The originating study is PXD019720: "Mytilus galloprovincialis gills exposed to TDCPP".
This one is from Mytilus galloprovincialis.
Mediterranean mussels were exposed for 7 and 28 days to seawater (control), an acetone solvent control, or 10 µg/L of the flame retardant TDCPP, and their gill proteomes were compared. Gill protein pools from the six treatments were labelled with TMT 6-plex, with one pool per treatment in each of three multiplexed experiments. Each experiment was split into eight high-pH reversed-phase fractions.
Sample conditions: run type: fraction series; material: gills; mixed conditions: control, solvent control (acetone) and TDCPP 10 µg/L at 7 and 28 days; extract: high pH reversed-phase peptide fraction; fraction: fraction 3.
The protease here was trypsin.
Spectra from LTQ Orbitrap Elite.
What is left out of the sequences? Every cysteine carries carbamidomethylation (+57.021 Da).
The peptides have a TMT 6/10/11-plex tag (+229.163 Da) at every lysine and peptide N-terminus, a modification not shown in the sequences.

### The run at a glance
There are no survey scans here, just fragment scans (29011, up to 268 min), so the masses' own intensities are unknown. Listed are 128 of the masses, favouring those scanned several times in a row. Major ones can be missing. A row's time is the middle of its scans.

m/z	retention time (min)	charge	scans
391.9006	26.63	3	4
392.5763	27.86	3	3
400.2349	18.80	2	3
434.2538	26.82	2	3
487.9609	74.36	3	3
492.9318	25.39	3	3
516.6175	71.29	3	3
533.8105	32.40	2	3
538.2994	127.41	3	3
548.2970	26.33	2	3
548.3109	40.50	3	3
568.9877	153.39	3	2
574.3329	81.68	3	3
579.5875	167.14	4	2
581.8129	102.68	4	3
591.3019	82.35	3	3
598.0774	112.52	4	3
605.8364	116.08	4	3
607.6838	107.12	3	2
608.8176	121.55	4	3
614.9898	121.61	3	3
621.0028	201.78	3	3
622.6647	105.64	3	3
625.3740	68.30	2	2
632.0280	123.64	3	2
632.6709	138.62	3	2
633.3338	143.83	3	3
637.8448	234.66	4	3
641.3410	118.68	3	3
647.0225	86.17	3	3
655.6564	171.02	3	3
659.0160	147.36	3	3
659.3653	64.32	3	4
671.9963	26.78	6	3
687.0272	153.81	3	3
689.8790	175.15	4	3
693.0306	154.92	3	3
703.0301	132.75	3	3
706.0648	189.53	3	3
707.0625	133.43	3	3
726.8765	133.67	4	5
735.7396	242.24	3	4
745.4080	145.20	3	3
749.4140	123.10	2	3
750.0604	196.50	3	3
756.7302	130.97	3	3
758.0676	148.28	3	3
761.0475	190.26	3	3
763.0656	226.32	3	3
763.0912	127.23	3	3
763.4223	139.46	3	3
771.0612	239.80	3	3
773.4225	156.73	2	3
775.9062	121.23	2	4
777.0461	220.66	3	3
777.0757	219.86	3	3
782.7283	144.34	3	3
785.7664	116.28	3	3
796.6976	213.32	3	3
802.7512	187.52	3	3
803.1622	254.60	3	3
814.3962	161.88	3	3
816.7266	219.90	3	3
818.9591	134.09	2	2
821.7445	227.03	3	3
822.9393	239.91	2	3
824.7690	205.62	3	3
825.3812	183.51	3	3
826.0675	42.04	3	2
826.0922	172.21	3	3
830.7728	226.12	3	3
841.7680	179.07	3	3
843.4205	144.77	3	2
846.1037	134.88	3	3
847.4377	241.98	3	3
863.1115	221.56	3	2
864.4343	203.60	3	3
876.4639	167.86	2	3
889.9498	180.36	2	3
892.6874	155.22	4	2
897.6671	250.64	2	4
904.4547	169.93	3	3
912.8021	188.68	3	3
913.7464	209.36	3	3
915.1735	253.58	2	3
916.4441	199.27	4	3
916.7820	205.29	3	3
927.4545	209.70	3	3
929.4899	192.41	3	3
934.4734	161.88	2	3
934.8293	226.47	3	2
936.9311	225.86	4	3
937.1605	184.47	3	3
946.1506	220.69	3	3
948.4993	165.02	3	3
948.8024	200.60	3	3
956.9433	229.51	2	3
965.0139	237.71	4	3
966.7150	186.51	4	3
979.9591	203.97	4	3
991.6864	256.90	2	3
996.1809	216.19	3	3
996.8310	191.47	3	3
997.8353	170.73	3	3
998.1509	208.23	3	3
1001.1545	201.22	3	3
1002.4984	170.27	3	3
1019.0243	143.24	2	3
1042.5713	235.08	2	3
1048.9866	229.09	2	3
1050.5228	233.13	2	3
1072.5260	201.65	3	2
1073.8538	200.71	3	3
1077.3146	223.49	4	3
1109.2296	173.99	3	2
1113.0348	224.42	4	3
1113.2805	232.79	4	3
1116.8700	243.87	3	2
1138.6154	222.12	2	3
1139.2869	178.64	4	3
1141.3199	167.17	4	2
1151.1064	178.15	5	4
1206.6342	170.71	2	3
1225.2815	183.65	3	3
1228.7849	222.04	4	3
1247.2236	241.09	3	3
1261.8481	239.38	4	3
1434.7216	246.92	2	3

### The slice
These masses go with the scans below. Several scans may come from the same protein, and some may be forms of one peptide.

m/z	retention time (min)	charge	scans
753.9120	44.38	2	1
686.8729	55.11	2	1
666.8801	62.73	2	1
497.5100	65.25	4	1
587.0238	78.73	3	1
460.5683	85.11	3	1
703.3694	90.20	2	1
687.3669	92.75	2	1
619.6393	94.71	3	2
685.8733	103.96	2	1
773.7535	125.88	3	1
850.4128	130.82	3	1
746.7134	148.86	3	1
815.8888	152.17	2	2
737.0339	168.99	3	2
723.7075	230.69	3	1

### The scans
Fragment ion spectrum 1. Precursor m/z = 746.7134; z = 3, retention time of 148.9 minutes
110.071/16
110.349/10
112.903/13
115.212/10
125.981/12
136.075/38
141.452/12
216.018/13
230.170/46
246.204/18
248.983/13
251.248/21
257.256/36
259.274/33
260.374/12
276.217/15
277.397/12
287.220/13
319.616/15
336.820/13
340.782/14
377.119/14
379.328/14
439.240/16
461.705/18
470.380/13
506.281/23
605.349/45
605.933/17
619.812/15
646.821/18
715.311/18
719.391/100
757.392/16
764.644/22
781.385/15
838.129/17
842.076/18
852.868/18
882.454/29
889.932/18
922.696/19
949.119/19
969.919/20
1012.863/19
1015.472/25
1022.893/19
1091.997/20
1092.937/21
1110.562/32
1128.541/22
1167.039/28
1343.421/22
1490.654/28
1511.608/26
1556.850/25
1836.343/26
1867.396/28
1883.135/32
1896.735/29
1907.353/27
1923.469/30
Sequence: FEVNYLDIEETSHSGLR
Assignment confidence: 90%
Protein: MG_TARBP2 (A0A140H124)
Explained peaks: 757.392 y7, 1015.472 y9, 506.281 b2, 605.349 b3, 719.391 b4, 882.454 b5, 1110.562 b7, 110.071 immonium H, 136.075 immonium Y, 230.170 tag ion

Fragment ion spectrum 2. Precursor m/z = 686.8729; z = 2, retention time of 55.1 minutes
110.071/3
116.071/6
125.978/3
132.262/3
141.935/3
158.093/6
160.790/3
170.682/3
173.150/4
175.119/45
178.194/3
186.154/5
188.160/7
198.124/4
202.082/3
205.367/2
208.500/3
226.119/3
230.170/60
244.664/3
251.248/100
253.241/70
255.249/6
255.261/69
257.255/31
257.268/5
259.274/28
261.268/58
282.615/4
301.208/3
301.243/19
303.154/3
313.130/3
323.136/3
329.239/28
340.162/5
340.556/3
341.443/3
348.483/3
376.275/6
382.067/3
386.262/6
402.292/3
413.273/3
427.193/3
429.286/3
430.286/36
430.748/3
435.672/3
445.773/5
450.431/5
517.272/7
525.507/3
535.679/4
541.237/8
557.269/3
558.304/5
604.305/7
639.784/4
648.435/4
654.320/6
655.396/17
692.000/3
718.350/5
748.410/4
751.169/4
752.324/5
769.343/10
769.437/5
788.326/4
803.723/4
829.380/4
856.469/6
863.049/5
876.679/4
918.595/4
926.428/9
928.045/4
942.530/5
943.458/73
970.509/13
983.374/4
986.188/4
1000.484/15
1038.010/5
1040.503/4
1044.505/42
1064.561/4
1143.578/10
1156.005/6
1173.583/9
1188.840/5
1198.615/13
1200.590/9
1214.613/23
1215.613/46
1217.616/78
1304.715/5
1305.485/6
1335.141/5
Sequence: VTPQNSNLDR
Assignment confidence: 99%
Protein: B box-type domain-containing protein (MGAL_10B085314, A0A8B6GPE8)
Explained peaks: 175.119 y1, 517.272 y4, 604.305 y5, 718.350 y6, 943.458 y8, 1044.505 y9, 329.239 b1, 430.286 b2, 655.396 b4, 769.437 b5, 856.469 b6, 970.509 b7, 1198.615 b9, 158.093 y1-NH3, 829.380 y7-NH3, 926.428 y8-NH3, 301.243 a1, 402.292 a2, 340.162 internal PQN, 427.193 internal PQNS, 541.237 internal PQNSN, 654.320 internal PQNSNL, 230.170 tag ion

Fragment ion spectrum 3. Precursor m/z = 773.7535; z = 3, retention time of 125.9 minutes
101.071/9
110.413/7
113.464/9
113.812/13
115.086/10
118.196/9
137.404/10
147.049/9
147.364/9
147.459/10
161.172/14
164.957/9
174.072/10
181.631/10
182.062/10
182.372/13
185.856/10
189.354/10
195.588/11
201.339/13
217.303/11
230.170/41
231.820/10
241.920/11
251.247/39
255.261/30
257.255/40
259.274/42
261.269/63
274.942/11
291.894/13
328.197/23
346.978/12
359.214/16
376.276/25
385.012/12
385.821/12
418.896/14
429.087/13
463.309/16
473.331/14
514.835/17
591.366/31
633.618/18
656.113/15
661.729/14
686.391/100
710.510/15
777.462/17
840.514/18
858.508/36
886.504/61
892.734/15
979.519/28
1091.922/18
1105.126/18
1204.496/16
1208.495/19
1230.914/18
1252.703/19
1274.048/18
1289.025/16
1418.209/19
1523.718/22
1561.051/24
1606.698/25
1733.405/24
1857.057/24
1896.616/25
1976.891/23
Sequence: EVLDSLPQQTSDSVQSK
Assignment confidence: 99%
Protein: Endonuclease/exonuclease/phosphatase domain-containing protein (MGAL_10B017030, A0A8B6C964)
Explained peaks: 376.276 y1, 463.309 y2, 591.366 y3, 777.462 y5, 979.519 y7, 359.214 b1, 686.391 b4, 886.504 b6, 858.508 a6, 101.071 immonium Q, 230.170 tag ion

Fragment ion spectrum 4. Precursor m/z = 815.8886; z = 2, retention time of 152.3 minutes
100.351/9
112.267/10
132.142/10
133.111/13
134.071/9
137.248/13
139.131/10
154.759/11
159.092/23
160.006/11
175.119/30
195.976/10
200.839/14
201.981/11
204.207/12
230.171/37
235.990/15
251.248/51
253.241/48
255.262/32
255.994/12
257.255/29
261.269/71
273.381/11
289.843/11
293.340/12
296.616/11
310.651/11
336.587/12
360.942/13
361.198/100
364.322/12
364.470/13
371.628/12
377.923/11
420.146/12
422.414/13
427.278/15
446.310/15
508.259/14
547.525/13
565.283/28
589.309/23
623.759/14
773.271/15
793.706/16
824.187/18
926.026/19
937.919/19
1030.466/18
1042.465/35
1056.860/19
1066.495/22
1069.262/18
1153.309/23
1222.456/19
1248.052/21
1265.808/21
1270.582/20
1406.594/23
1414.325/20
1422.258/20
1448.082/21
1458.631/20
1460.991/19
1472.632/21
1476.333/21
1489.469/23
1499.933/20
Sequence: YGDFTNDIDWR
Assignment confidence: 90%
Protein: VWFA domain-containing protein (MGAL_10B022924, A0A8B6HIP6)
Explained peaks: 175.119 y1, 361.198 y2, 589.309 y4, 1066.495 y8, 565.283 b3, 1042.465 b7, 1270.582 b9, 159.092 immonium W, 230.171 tag ion

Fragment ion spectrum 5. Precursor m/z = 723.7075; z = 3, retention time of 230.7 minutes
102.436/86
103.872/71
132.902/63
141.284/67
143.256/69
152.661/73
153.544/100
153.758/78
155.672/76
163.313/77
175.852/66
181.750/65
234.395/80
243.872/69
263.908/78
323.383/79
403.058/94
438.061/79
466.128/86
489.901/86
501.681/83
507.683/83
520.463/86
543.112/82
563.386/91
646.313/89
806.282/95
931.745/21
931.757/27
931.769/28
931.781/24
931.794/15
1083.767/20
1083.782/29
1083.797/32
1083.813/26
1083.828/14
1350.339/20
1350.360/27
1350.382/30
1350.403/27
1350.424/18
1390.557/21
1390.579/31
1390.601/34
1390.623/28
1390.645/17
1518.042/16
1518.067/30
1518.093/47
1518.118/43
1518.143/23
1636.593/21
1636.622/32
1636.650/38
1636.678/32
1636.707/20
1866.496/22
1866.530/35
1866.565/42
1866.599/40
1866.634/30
Sequence: no peptide assigned

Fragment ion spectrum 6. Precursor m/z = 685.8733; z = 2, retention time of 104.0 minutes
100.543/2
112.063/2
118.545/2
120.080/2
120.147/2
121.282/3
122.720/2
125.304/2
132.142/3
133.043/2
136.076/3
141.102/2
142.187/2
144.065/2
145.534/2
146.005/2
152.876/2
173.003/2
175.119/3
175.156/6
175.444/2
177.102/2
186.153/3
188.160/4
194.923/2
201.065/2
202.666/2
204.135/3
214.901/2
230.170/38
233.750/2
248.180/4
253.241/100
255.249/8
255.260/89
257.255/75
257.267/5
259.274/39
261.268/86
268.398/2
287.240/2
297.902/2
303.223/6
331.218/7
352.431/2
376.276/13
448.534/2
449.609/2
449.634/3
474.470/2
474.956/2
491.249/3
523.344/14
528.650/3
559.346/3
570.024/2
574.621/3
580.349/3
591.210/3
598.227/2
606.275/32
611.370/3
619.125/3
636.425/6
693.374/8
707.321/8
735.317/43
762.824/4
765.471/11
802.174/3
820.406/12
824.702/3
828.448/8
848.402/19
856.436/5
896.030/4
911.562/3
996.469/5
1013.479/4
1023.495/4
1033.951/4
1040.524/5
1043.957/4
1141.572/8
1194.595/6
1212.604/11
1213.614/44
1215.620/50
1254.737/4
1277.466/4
Sequence: TCDEIFK
Assignment confidence: 99%
Protein: Fibrillin 1 (MGAL_10B052405, A0A8B6FCU4)
Explained peaks: 376.276 y1, 523.344 y2, 636.425 y3, 765.471 y4, 1040.524 y6, 331.218 b1, 491.249 b2, 606.275 b3, 735.317 b4, 848.402 b5, 1023.495 y6-NH3, 303.223 a1, 707.321 a4, 820.406 a5, 120.080 immonium F, 133.043 immonium C(cam), 230.170 tag ion

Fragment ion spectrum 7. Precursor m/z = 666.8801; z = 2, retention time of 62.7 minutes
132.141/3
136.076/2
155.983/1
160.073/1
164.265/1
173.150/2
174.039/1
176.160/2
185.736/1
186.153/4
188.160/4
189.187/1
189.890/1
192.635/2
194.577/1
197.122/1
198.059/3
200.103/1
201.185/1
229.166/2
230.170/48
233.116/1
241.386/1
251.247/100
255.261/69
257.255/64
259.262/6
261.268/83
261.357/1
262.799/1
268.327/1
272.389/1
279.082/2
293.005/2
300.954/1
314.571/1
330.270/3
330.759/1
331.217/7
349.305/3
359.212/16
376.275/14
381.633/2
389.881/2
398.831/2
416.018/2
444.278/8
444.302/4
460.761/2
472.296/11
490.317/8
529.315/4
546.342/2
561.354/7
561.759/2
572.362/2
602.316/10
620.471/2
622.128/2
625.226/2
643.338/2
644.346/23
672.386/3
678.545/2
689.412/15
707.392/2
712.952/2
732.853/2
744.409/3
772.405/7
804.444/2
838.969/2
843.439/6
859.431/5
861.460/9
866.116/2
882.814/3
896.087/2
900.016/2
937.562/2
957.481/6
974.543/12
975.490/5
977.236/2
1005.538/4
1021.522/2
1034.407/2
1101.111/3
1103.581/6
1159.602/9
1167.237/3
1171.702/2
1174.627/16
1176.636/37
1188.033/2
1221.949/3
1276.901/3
Sequence: ELGDQANK
Assignment confidence: 99%
Protein: Dynein heavy chain, axonemal (MGAL_10B088269, A0A8B6G7V9)
Explained peaks: 376.275 y1, 490.317 y2, 561.354 y3, 689.412 y4, 804.444 y5, 861.460 y6, 974.543 y7, 359.212 b1, 472.296 b2, 529.315 b3, 644.346 b4, 772.405 b5, 843.439 b6, 957.481 b7, 672.386 y4-NH3, 331.217 a1, 444.302 a2, 744.409 a5, 230.170 tag ion

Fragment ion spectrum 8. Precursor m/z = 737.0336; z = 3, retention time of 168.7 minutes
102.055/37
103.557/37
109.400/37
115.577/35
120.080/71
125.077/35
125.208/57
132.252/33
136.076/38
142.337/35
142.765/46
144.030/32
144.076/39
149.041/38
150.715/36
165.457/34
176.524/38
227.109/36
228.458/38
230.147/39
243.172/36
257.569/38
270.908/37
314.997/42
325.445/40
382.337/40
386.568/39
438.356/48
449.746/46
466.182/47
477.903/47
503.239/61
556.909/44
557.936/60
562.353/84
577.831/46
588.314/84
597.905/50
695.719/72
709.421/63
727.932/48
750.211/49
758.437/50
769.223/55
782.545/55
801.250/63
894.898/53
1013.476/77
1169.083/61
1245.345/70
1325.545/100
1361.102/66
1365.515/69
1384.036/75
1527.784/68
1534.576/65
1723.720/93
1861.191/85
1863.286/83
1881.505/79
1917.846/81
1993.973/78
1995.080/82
Sequence: TQEYFDEGEATFWK
Assignment confidence: 90%
Protein: Endonuclease/exonuclease/phosphatase domain-containing protein (MGAL_10B017030, A0A8B6C964)
Explained peaks: 562.353 y2, 709.421 y3, 588.314 b3, 1013.476 b6, 102.055 immonium E, 120.080 immonium F, 136.076 immonium Y

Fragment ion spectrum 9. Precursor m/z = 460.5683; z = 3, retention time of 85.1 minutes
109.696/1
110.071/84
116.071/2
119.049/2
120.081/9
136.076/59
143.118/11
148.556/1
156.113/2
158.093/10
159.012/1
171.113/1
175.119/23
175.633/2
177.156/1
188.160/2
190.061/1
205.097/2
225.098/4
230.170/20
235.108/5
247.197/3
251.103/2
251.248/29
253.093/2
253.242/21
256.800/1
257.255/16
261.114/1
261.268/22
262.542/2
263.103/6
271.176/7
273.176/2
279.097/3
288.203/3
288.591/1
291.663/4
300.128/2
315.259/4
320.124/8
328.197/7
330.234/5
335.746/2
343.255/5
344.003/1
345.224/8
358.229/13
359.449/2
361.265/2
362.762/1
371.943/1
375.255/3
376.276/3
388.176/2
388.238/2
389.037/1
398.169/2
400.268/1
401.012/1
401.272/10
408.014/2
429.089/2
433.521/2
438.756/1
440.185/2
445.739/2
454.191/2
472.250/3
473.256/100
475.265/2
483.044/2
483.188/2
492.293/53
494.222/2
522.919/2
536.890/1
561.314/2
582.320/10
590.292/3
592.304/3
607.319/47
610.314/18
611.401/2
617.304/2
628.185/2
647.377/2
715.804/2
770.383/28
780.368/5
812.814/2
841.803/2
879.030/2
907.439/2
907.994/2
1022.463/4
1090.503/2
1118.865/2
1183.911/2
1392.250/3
Sequence: QDHYDFGLR
Assignment confidence: 99%
Protein: Dynein heavy chain, axonemal (MGAL_10B088269, A0A8B6G7V9)
Explained peaks: 175.119 y1, 288.203 y2, 345.224 y3, 492.293 y4, 607.319 y5, 770.383 y6, 907.439 y7, 1022.463 y8, 358.229 b1, 473.256 b2, 610.314 b3, 158.093 y1-NH3, 271.176 y2-NH3, 328.197 y3-NH3, 475.265 y4-NH3, 590.292 y5-NH3, 592.304 b3-H2O, 330.234 a1, 582.320 a3, 143.118 internal GL-CO, 171.113 internal GL, 205.097 internal FG, 225.098 internal DH-CO, 235.108 internal DF-CO, 251.103 internal YD-CO, 253.093 internal DH, 263.103 internal DF, 279.097 internal YD, 320.124 internal DFG, 483.188 internal YDFG, 110.071 immonium H, 120.081 immonium F, 136.076 immonium Y, 230.170 tag ion

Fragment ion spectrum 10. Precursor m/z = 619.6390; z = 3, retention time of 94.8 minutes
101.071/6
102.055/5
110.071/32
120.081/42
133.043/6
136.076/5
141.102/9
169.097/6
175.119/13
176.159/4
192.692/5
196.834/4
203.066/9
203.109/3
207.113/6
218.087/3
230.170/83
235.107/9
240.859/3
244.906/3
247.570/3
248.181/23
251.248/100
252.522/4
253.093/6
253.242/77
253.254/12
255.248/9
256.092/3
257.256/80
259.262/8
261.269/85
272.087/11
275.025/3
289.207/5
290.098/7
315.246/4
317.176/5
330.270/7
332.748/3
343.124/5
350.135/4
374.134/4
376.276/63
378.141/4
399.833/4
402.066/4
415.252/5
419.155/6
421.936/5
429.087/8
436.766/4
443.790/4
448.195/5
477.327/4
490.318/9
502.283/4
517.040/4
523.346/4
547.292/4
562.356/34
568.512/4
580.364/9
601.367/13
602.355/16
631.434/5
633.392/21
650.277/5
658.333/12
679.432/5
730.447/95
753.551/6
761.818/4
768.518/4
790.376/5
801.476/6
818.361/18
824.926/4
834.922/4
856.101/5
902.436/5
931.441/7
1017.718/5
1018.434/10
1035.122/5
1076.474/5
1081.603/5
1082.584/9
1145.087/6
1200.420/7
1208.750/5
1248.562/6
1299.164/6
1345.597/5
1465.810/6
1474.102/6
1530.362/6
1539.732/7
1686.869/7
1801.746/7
Sequence: ANQDCAECVGFK
Assignment confidence: 90%
Protein: Integrin beta (MGAL_10B063818, A0A8B6D8N2)
Explained peaks: 376.276 y1, 523.346 y2, 580.364 y3, 679.432 y4, 415.252 b2, 658.333 b4, 818.361 b5, 1018.434 b7, 562.356 y3-H2O, 101.071 immonium Q, 102.055 immonium E, 120.081 immonium F, 133.043 immonium C(cam), 230.170 tag ion

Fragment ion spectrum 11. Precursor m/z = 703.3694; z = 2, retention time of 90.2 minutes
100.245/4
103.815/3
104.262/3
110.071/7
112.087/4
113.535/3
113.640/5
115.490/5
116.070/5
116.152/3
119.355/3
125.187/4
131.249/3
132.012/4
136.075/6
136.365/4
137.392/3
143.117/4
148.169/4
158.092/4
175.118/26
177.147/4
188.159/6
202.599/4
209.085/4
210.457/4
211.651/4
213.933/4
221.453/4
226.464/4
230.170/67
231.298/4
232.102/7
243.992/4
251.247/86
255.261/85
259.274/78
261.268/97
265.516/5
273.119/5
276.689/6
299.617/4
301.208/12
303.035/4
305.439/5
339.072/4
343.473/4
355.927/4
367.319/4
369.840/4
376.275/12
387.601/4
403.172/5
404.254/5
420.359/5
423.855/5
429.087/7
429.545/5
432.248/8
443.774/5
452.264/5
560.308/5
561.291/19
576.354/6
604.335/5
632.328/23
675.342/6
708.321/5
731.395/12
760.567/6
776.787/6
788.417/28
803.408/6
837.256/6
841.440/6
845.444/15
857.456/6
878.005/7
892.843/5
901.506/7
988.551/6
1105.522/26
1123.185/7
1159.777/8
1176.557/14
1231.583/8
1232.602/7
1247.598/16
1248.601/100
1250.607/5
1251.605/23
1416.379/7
Sequence: AMEAVGLQSDR
Assignment confidence: 99%
Protein: Malate dehydrogenase (MGAL_10B027421, A0A8B6GUL8)
Explained peaks: 175.118 y1, 675.342 y6, 845.444 y8, 1105.522 y10, 301.208 b1, 432.248 b2, 561.291 b3, 632.328 b4, 731.395 b5, 788.417 b6, 901.506 b7, 158.092 y1-NH3, 273.119 y2-NH3, 404.254 a2, 604.335 a4, 112.087 immonium R-NH3, 230.170 tag ion

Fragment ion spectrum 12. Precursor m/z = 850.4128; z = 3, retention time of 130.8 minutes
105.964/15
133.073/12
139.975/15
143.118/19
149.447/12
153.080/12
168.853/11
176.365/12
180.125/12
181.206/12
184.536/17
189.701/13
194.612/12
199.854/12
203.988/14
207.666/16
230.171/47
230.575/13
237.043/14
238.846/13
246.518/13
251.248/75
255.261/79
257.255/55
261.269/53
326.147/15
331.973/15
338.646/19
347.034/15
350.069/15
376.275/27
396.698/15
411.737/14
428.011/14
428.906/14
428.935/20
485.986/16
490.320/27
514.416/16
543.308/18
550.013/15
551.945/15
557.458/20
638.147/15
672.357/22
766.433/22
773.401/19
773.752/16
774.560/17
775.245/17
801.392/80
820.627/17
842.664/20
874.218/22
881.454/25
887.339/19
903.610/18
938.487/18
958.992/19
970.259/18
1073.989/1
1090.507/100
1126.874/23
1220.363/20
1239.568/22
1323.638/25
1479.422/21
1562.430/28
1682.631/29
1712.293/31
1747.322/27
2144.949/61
Sequence: QGQEEMTGISSQYDFENK
Assignment confidence: 90%
Protein: non-specific serine/threonine protein kinase (MGAL_10B089353, A0A8B6EE61)
Explained peaks: 376.275 y1, 490.320 y2, 766.433 y4, 881.454 y5, 543.308 b3, 672.357 b4, 801.392 b5, 1090.507 b8, 180.125 y1-NH3++, 773.401 a5, 230.171 tag ion

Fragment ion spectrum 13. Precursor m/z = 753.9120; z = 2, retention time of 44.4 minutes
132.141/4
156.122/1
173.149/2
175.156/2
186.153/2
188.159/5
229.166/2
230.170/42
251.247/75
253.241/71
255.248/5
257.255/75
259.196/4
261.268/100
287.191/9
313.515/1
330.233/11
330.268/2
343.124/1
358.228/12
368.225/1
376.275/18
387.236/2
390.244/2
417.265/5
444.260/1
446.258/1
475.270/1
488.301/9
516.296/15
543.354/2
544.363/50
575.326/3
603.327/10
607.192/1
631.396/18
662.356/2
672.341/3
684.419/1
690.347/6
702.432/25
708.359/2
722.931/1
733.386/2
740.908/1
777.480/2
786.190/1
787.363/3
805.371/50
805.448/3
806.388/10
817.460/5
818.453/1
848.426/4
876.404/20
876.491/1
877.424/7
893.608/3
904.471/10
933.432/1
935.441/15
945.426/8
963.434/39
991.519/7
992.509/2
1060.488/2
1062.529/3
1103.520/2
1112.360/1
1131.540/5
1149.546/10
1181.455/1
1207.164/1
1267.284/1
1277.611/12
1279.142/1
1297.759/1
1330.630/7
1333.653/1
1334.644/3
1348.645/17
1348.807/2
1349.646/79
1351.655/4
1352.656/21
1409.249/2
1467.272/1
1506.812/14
Sequence: GASASSDASPAK
Assignment confidence: 99%
Protein: Endonuclease/exonuclease/phosphatase domain-containing protein (MGAL_10B017030, A0A8B6C964)
Explained peaks: 376.275 y1, 544.363 y3, 631.396 y4, 702.432 y5, 817.460 y6, 991.519 y8, 287.191 b1, 358.228 b2, 516.296 b4, 603.327 b5, 1131.540 b11, 684.419 y5-H2O, 259.196 a1, 330.233 a2, 417.265 a3, 488.301 a4, 1506.812 parent, 230.170 tag ion

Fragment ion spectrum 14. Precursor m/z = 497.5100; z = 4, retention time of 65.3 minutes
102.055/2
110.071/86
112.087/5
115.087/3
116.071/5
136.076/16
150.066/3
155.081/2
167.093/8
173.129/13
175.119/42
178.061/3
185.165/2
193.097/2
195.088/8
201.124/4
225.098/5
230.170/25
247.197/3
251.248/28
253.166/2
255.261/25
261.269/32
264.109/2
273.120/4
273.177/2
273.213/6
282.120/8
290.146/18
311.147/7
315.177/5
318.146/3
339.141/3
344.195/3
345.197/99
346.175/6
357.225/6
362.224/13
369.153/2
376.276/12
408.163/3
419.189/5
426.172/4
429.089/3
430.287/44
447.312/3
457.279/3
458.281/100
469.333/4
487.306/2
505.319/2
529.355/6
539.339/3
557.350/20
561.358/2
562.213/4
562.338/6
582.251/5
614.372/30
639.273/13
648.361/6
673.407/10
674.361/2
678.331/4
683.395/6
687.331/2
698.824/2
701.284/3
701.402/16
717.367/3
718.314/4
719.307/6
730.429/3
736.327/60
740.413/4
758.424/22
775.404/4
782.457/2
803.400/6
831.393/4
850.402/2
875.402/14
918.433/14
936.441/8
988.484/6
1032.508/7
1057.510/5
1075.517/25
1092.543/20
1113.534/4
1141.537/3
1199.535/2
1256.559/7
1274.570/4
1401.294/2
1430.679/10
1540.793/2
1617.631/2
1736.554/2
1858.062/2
Sequence: DIVGSGHSIRPGYEDR
Assignment confidence: 99%
Protein: non-specific serine/threonine protein kinase (MGAL_10B089353, A0A8B6EE61)
Explained peaks: 175.119 y1, 290.146 y2, 419.189 y3, 582.251 y4, 639.273 y5, 736.327 y6, 1092.543 y9, 687.331 y12++, 1430.679 y13, 345.197 b1, 458.281 b2, 557.350 b3, 614.372 b4, 701.402 b5, 758.424 b6, 273.120 y2-NH3, 718.314 y6-H2O, 875.402 y7-NH3, 988.484 y8-NH3, 1075.517 y9-NH3, 678.331 y12-H2O++, 539.339 b3-H2O, 683.395 b5-H2O, 740.413 b6-H2O, 430.287 a2, 529.355 a3, 673.407 a5, 730.429 a6, 155.081 internal PG, 167.093 internal GH-CO, 173.129 internal SI-CO, 195.088 internal GH, 201.124 internal SI, 225.098 internal HS, 264.109 internal SGH-H2O, 282.120 internal SGH, 318.146 internal PGY, 339.141 internal GSGH, 357.225 internal SIR, 369.153 internal SGHS, 562.213 internal PGYED, 102.055 immonium E, 110.071 immonium H, 112.087 immonium R-NH3, 136.076 immonium Y, 230.170 tag ion

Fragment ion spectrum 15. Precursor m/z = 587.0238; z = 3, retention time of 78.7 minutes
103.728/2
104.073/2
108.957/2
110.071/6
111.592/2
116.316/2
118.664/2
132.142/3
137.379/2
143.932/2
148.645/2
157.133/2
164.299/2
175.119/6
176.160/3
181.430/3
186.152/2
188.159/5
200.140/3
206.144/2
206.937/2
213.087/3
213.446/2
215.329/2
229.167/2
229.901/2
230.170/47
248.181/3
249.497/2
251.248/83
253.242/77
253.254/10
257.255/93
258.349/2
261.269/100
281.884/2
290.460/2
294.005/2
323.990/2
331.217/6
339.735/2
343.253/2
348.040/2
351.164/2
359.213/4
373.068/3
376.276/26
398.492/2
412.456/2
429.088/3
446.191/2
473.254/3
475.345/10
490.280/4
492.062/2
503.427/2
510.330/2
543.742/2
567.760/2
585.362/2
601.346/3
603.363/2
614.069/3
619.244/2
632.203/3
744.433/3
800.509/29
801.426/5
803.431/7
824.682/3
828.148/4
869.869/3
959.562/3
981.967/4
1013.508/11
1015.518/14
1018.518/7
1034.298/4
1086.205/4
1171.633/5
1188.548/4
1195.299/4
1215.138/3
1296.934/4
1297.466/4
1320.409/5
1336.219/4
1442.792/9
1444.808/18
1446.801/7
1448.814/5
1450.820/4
Sequence: ENKEPDIVK
Assignment confidence: 90%
Protein: Malate dehydrogenase (MGAL_10B027421, A0A8B6GUL8)
Explained peaks: 376.276 y1, 475.345 y2, 800.509 y5, 359.213 b1, 473.254 b2, 959.562 b4, 1171.633 b6, 331.217 a1, 230.170 tag ion

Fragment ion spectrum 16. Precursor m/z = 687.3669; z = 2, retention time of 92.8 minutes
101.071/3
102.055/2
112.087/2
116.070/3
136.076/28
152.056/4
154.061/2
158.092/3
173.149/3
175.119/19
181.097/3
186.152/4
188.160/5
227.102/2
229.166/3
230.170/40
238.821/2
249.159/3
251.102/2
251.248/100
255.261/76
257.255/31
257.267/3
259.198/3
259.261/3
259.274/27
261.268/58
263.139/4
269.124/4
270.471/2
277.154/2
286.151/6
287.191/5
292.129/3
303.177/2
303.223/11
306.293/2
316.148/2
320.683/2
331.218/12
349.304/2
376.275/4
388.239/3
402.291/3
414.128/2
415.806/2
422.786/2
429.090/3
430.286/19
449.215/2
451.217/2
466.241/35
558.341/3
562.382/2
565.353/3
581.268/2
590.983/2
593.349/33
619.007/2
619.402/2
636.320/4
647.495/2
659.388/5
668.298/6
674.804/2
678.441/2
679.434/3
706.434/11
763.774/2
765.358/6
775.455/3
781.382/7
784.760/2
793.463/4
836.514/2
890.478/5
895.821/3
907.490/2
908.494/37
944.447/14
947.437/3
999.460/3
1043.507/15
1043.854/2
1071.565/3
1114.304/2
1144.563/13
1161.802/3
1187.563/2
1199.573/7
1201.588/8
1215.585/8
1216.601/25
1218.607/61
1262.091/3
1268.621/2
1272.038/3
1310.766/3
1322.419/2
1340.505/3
Sequence: TVYISDYQR
Assignment confidence: 99%
Protein: B box-type domain-containing protein (MGAL_10B085314, A0A8B6GPE8)
Explained peaks: 175.119 y1, 303.177 y2, 466.241 y3, 581.268 y4, 668.298 y5, 781.382 y6, 944.447 y7, 1043.507 y8, 331.218 b1, 430.286 b2, 593.349 b3, 706.434 b4, 793.463 b5, 908.494 b6, 1071.565 b7, 158.092 y1-NH3, 286.151 y2-NH3, 449.215 y3-NH3, 775.455 b5-H2O, 890.478 b6-H2O, 303.223 a1, 402.291 a2, 565.353 a3, 678.441 a4, 316.148 internal ISD, 101.071 immonium Q, 112.087 immonium R-NH3, 136.076 immonium Y, 230.170 tag ion

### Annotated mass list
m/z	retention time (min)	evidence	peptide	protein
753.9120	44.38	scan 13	GASASSDASPAK	Endonuclease/exonuclease/phosphatase domain-containing protein (A0A8B6C964)
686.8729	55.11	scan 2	VTPQNSNLDR	B box-type domain-containing protein (A0A8B6GPE8)
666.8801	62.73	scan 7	ELGDQANK	Dynein heavy chain, axonemal (A0A8B6G7V9)
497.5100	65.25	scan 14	DIVGSGHSIRPGYEDR	non-specific serine/threonine protein kinase (A0A8B6EE61)
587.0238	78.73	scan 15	ENKEPDIVK	Malate dehydrogenase (A0A8B6GUL8)
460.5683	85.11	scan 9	QDHYDFGLR	Dynein heavy chain, axonemal (A0A8B6G7V9)
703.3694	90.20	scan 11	AMEAVGLQSDR	Malate dehydrogenase (A0A8B6GUL8)
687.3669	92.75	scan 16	TVYISDYQR	B box-type domain-containing protein (A0A8B6GPE8)
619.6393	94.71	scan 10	ANQDCAECVGFK	Integrin beta (A0A8B6D8N2)
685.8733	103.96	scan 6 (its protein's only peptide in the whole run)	TCDEIFK	Fibrillin 1 (A0A8B6FCU4) (rests on one peptide)
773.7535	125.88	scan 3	EVLDSLPQQTSDSVQSK	Endonuclease/exonuclease/phosphatase domain-containing protein (A0A8B6C964)
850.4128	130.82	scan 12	QGQEEMTGISSQYDFENK	non-specific serine/threonine protein kinase (A0A8B6EE61)
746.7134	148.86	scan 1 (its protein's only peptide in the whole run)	FEVNYLDIEETSHSGLR	MG_TARBP2 (A0A140H124) (rests on one peptide)
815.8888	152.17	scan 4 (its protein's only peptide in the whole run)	YGDFTNDIDWR	VWFA domain-containing protein (A0A8B6HIP6) (rests on one peptide)
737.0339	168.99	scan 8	TQEYFDEGEATFWK	Endonuclease/exonuclease/phosphatase domain-containing protein (A0A8B6C964)
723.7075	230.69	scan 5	unassigned	-

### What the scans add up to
- Scans 2 and 16: 2 peptides of B box-type domain-containing protein (MGAL_10B085314, A0A8B6GPE8). These scans cover residues 54-62 and 294-303 of its 315 residues.
- Scans 3, 8 and 13: 3 peptides of Endonuclease/exonuclease/phosphatase domain-containing protein (MGAL_10B017030, A0A8B6C964). These scans cover residues 36-47, 620-636 and 746-759 of its 994 residues.
- Scans 7 and 9: 2 peptides of Dynein heavy chain, axonemal (MGAL_10B088269, A0A8B6G7V9). These scans cover residues 645-653 and 1691-1698 of its 1805 residues.
- Scans 11 and 15: 2 peptides of Malate dehydrogenase (MGAL_10B027421, A0A8B6GUL8). These scans cover residues 55-65 and 104-112 of its 390 residues.
- Scans 12 and 14: 2 peptides of non-specific serine/threonine protein kinase (MGAL_10B089353, A0A8B6EE61). These scans cover residues 52-67 and 174-191 of its 937 residues.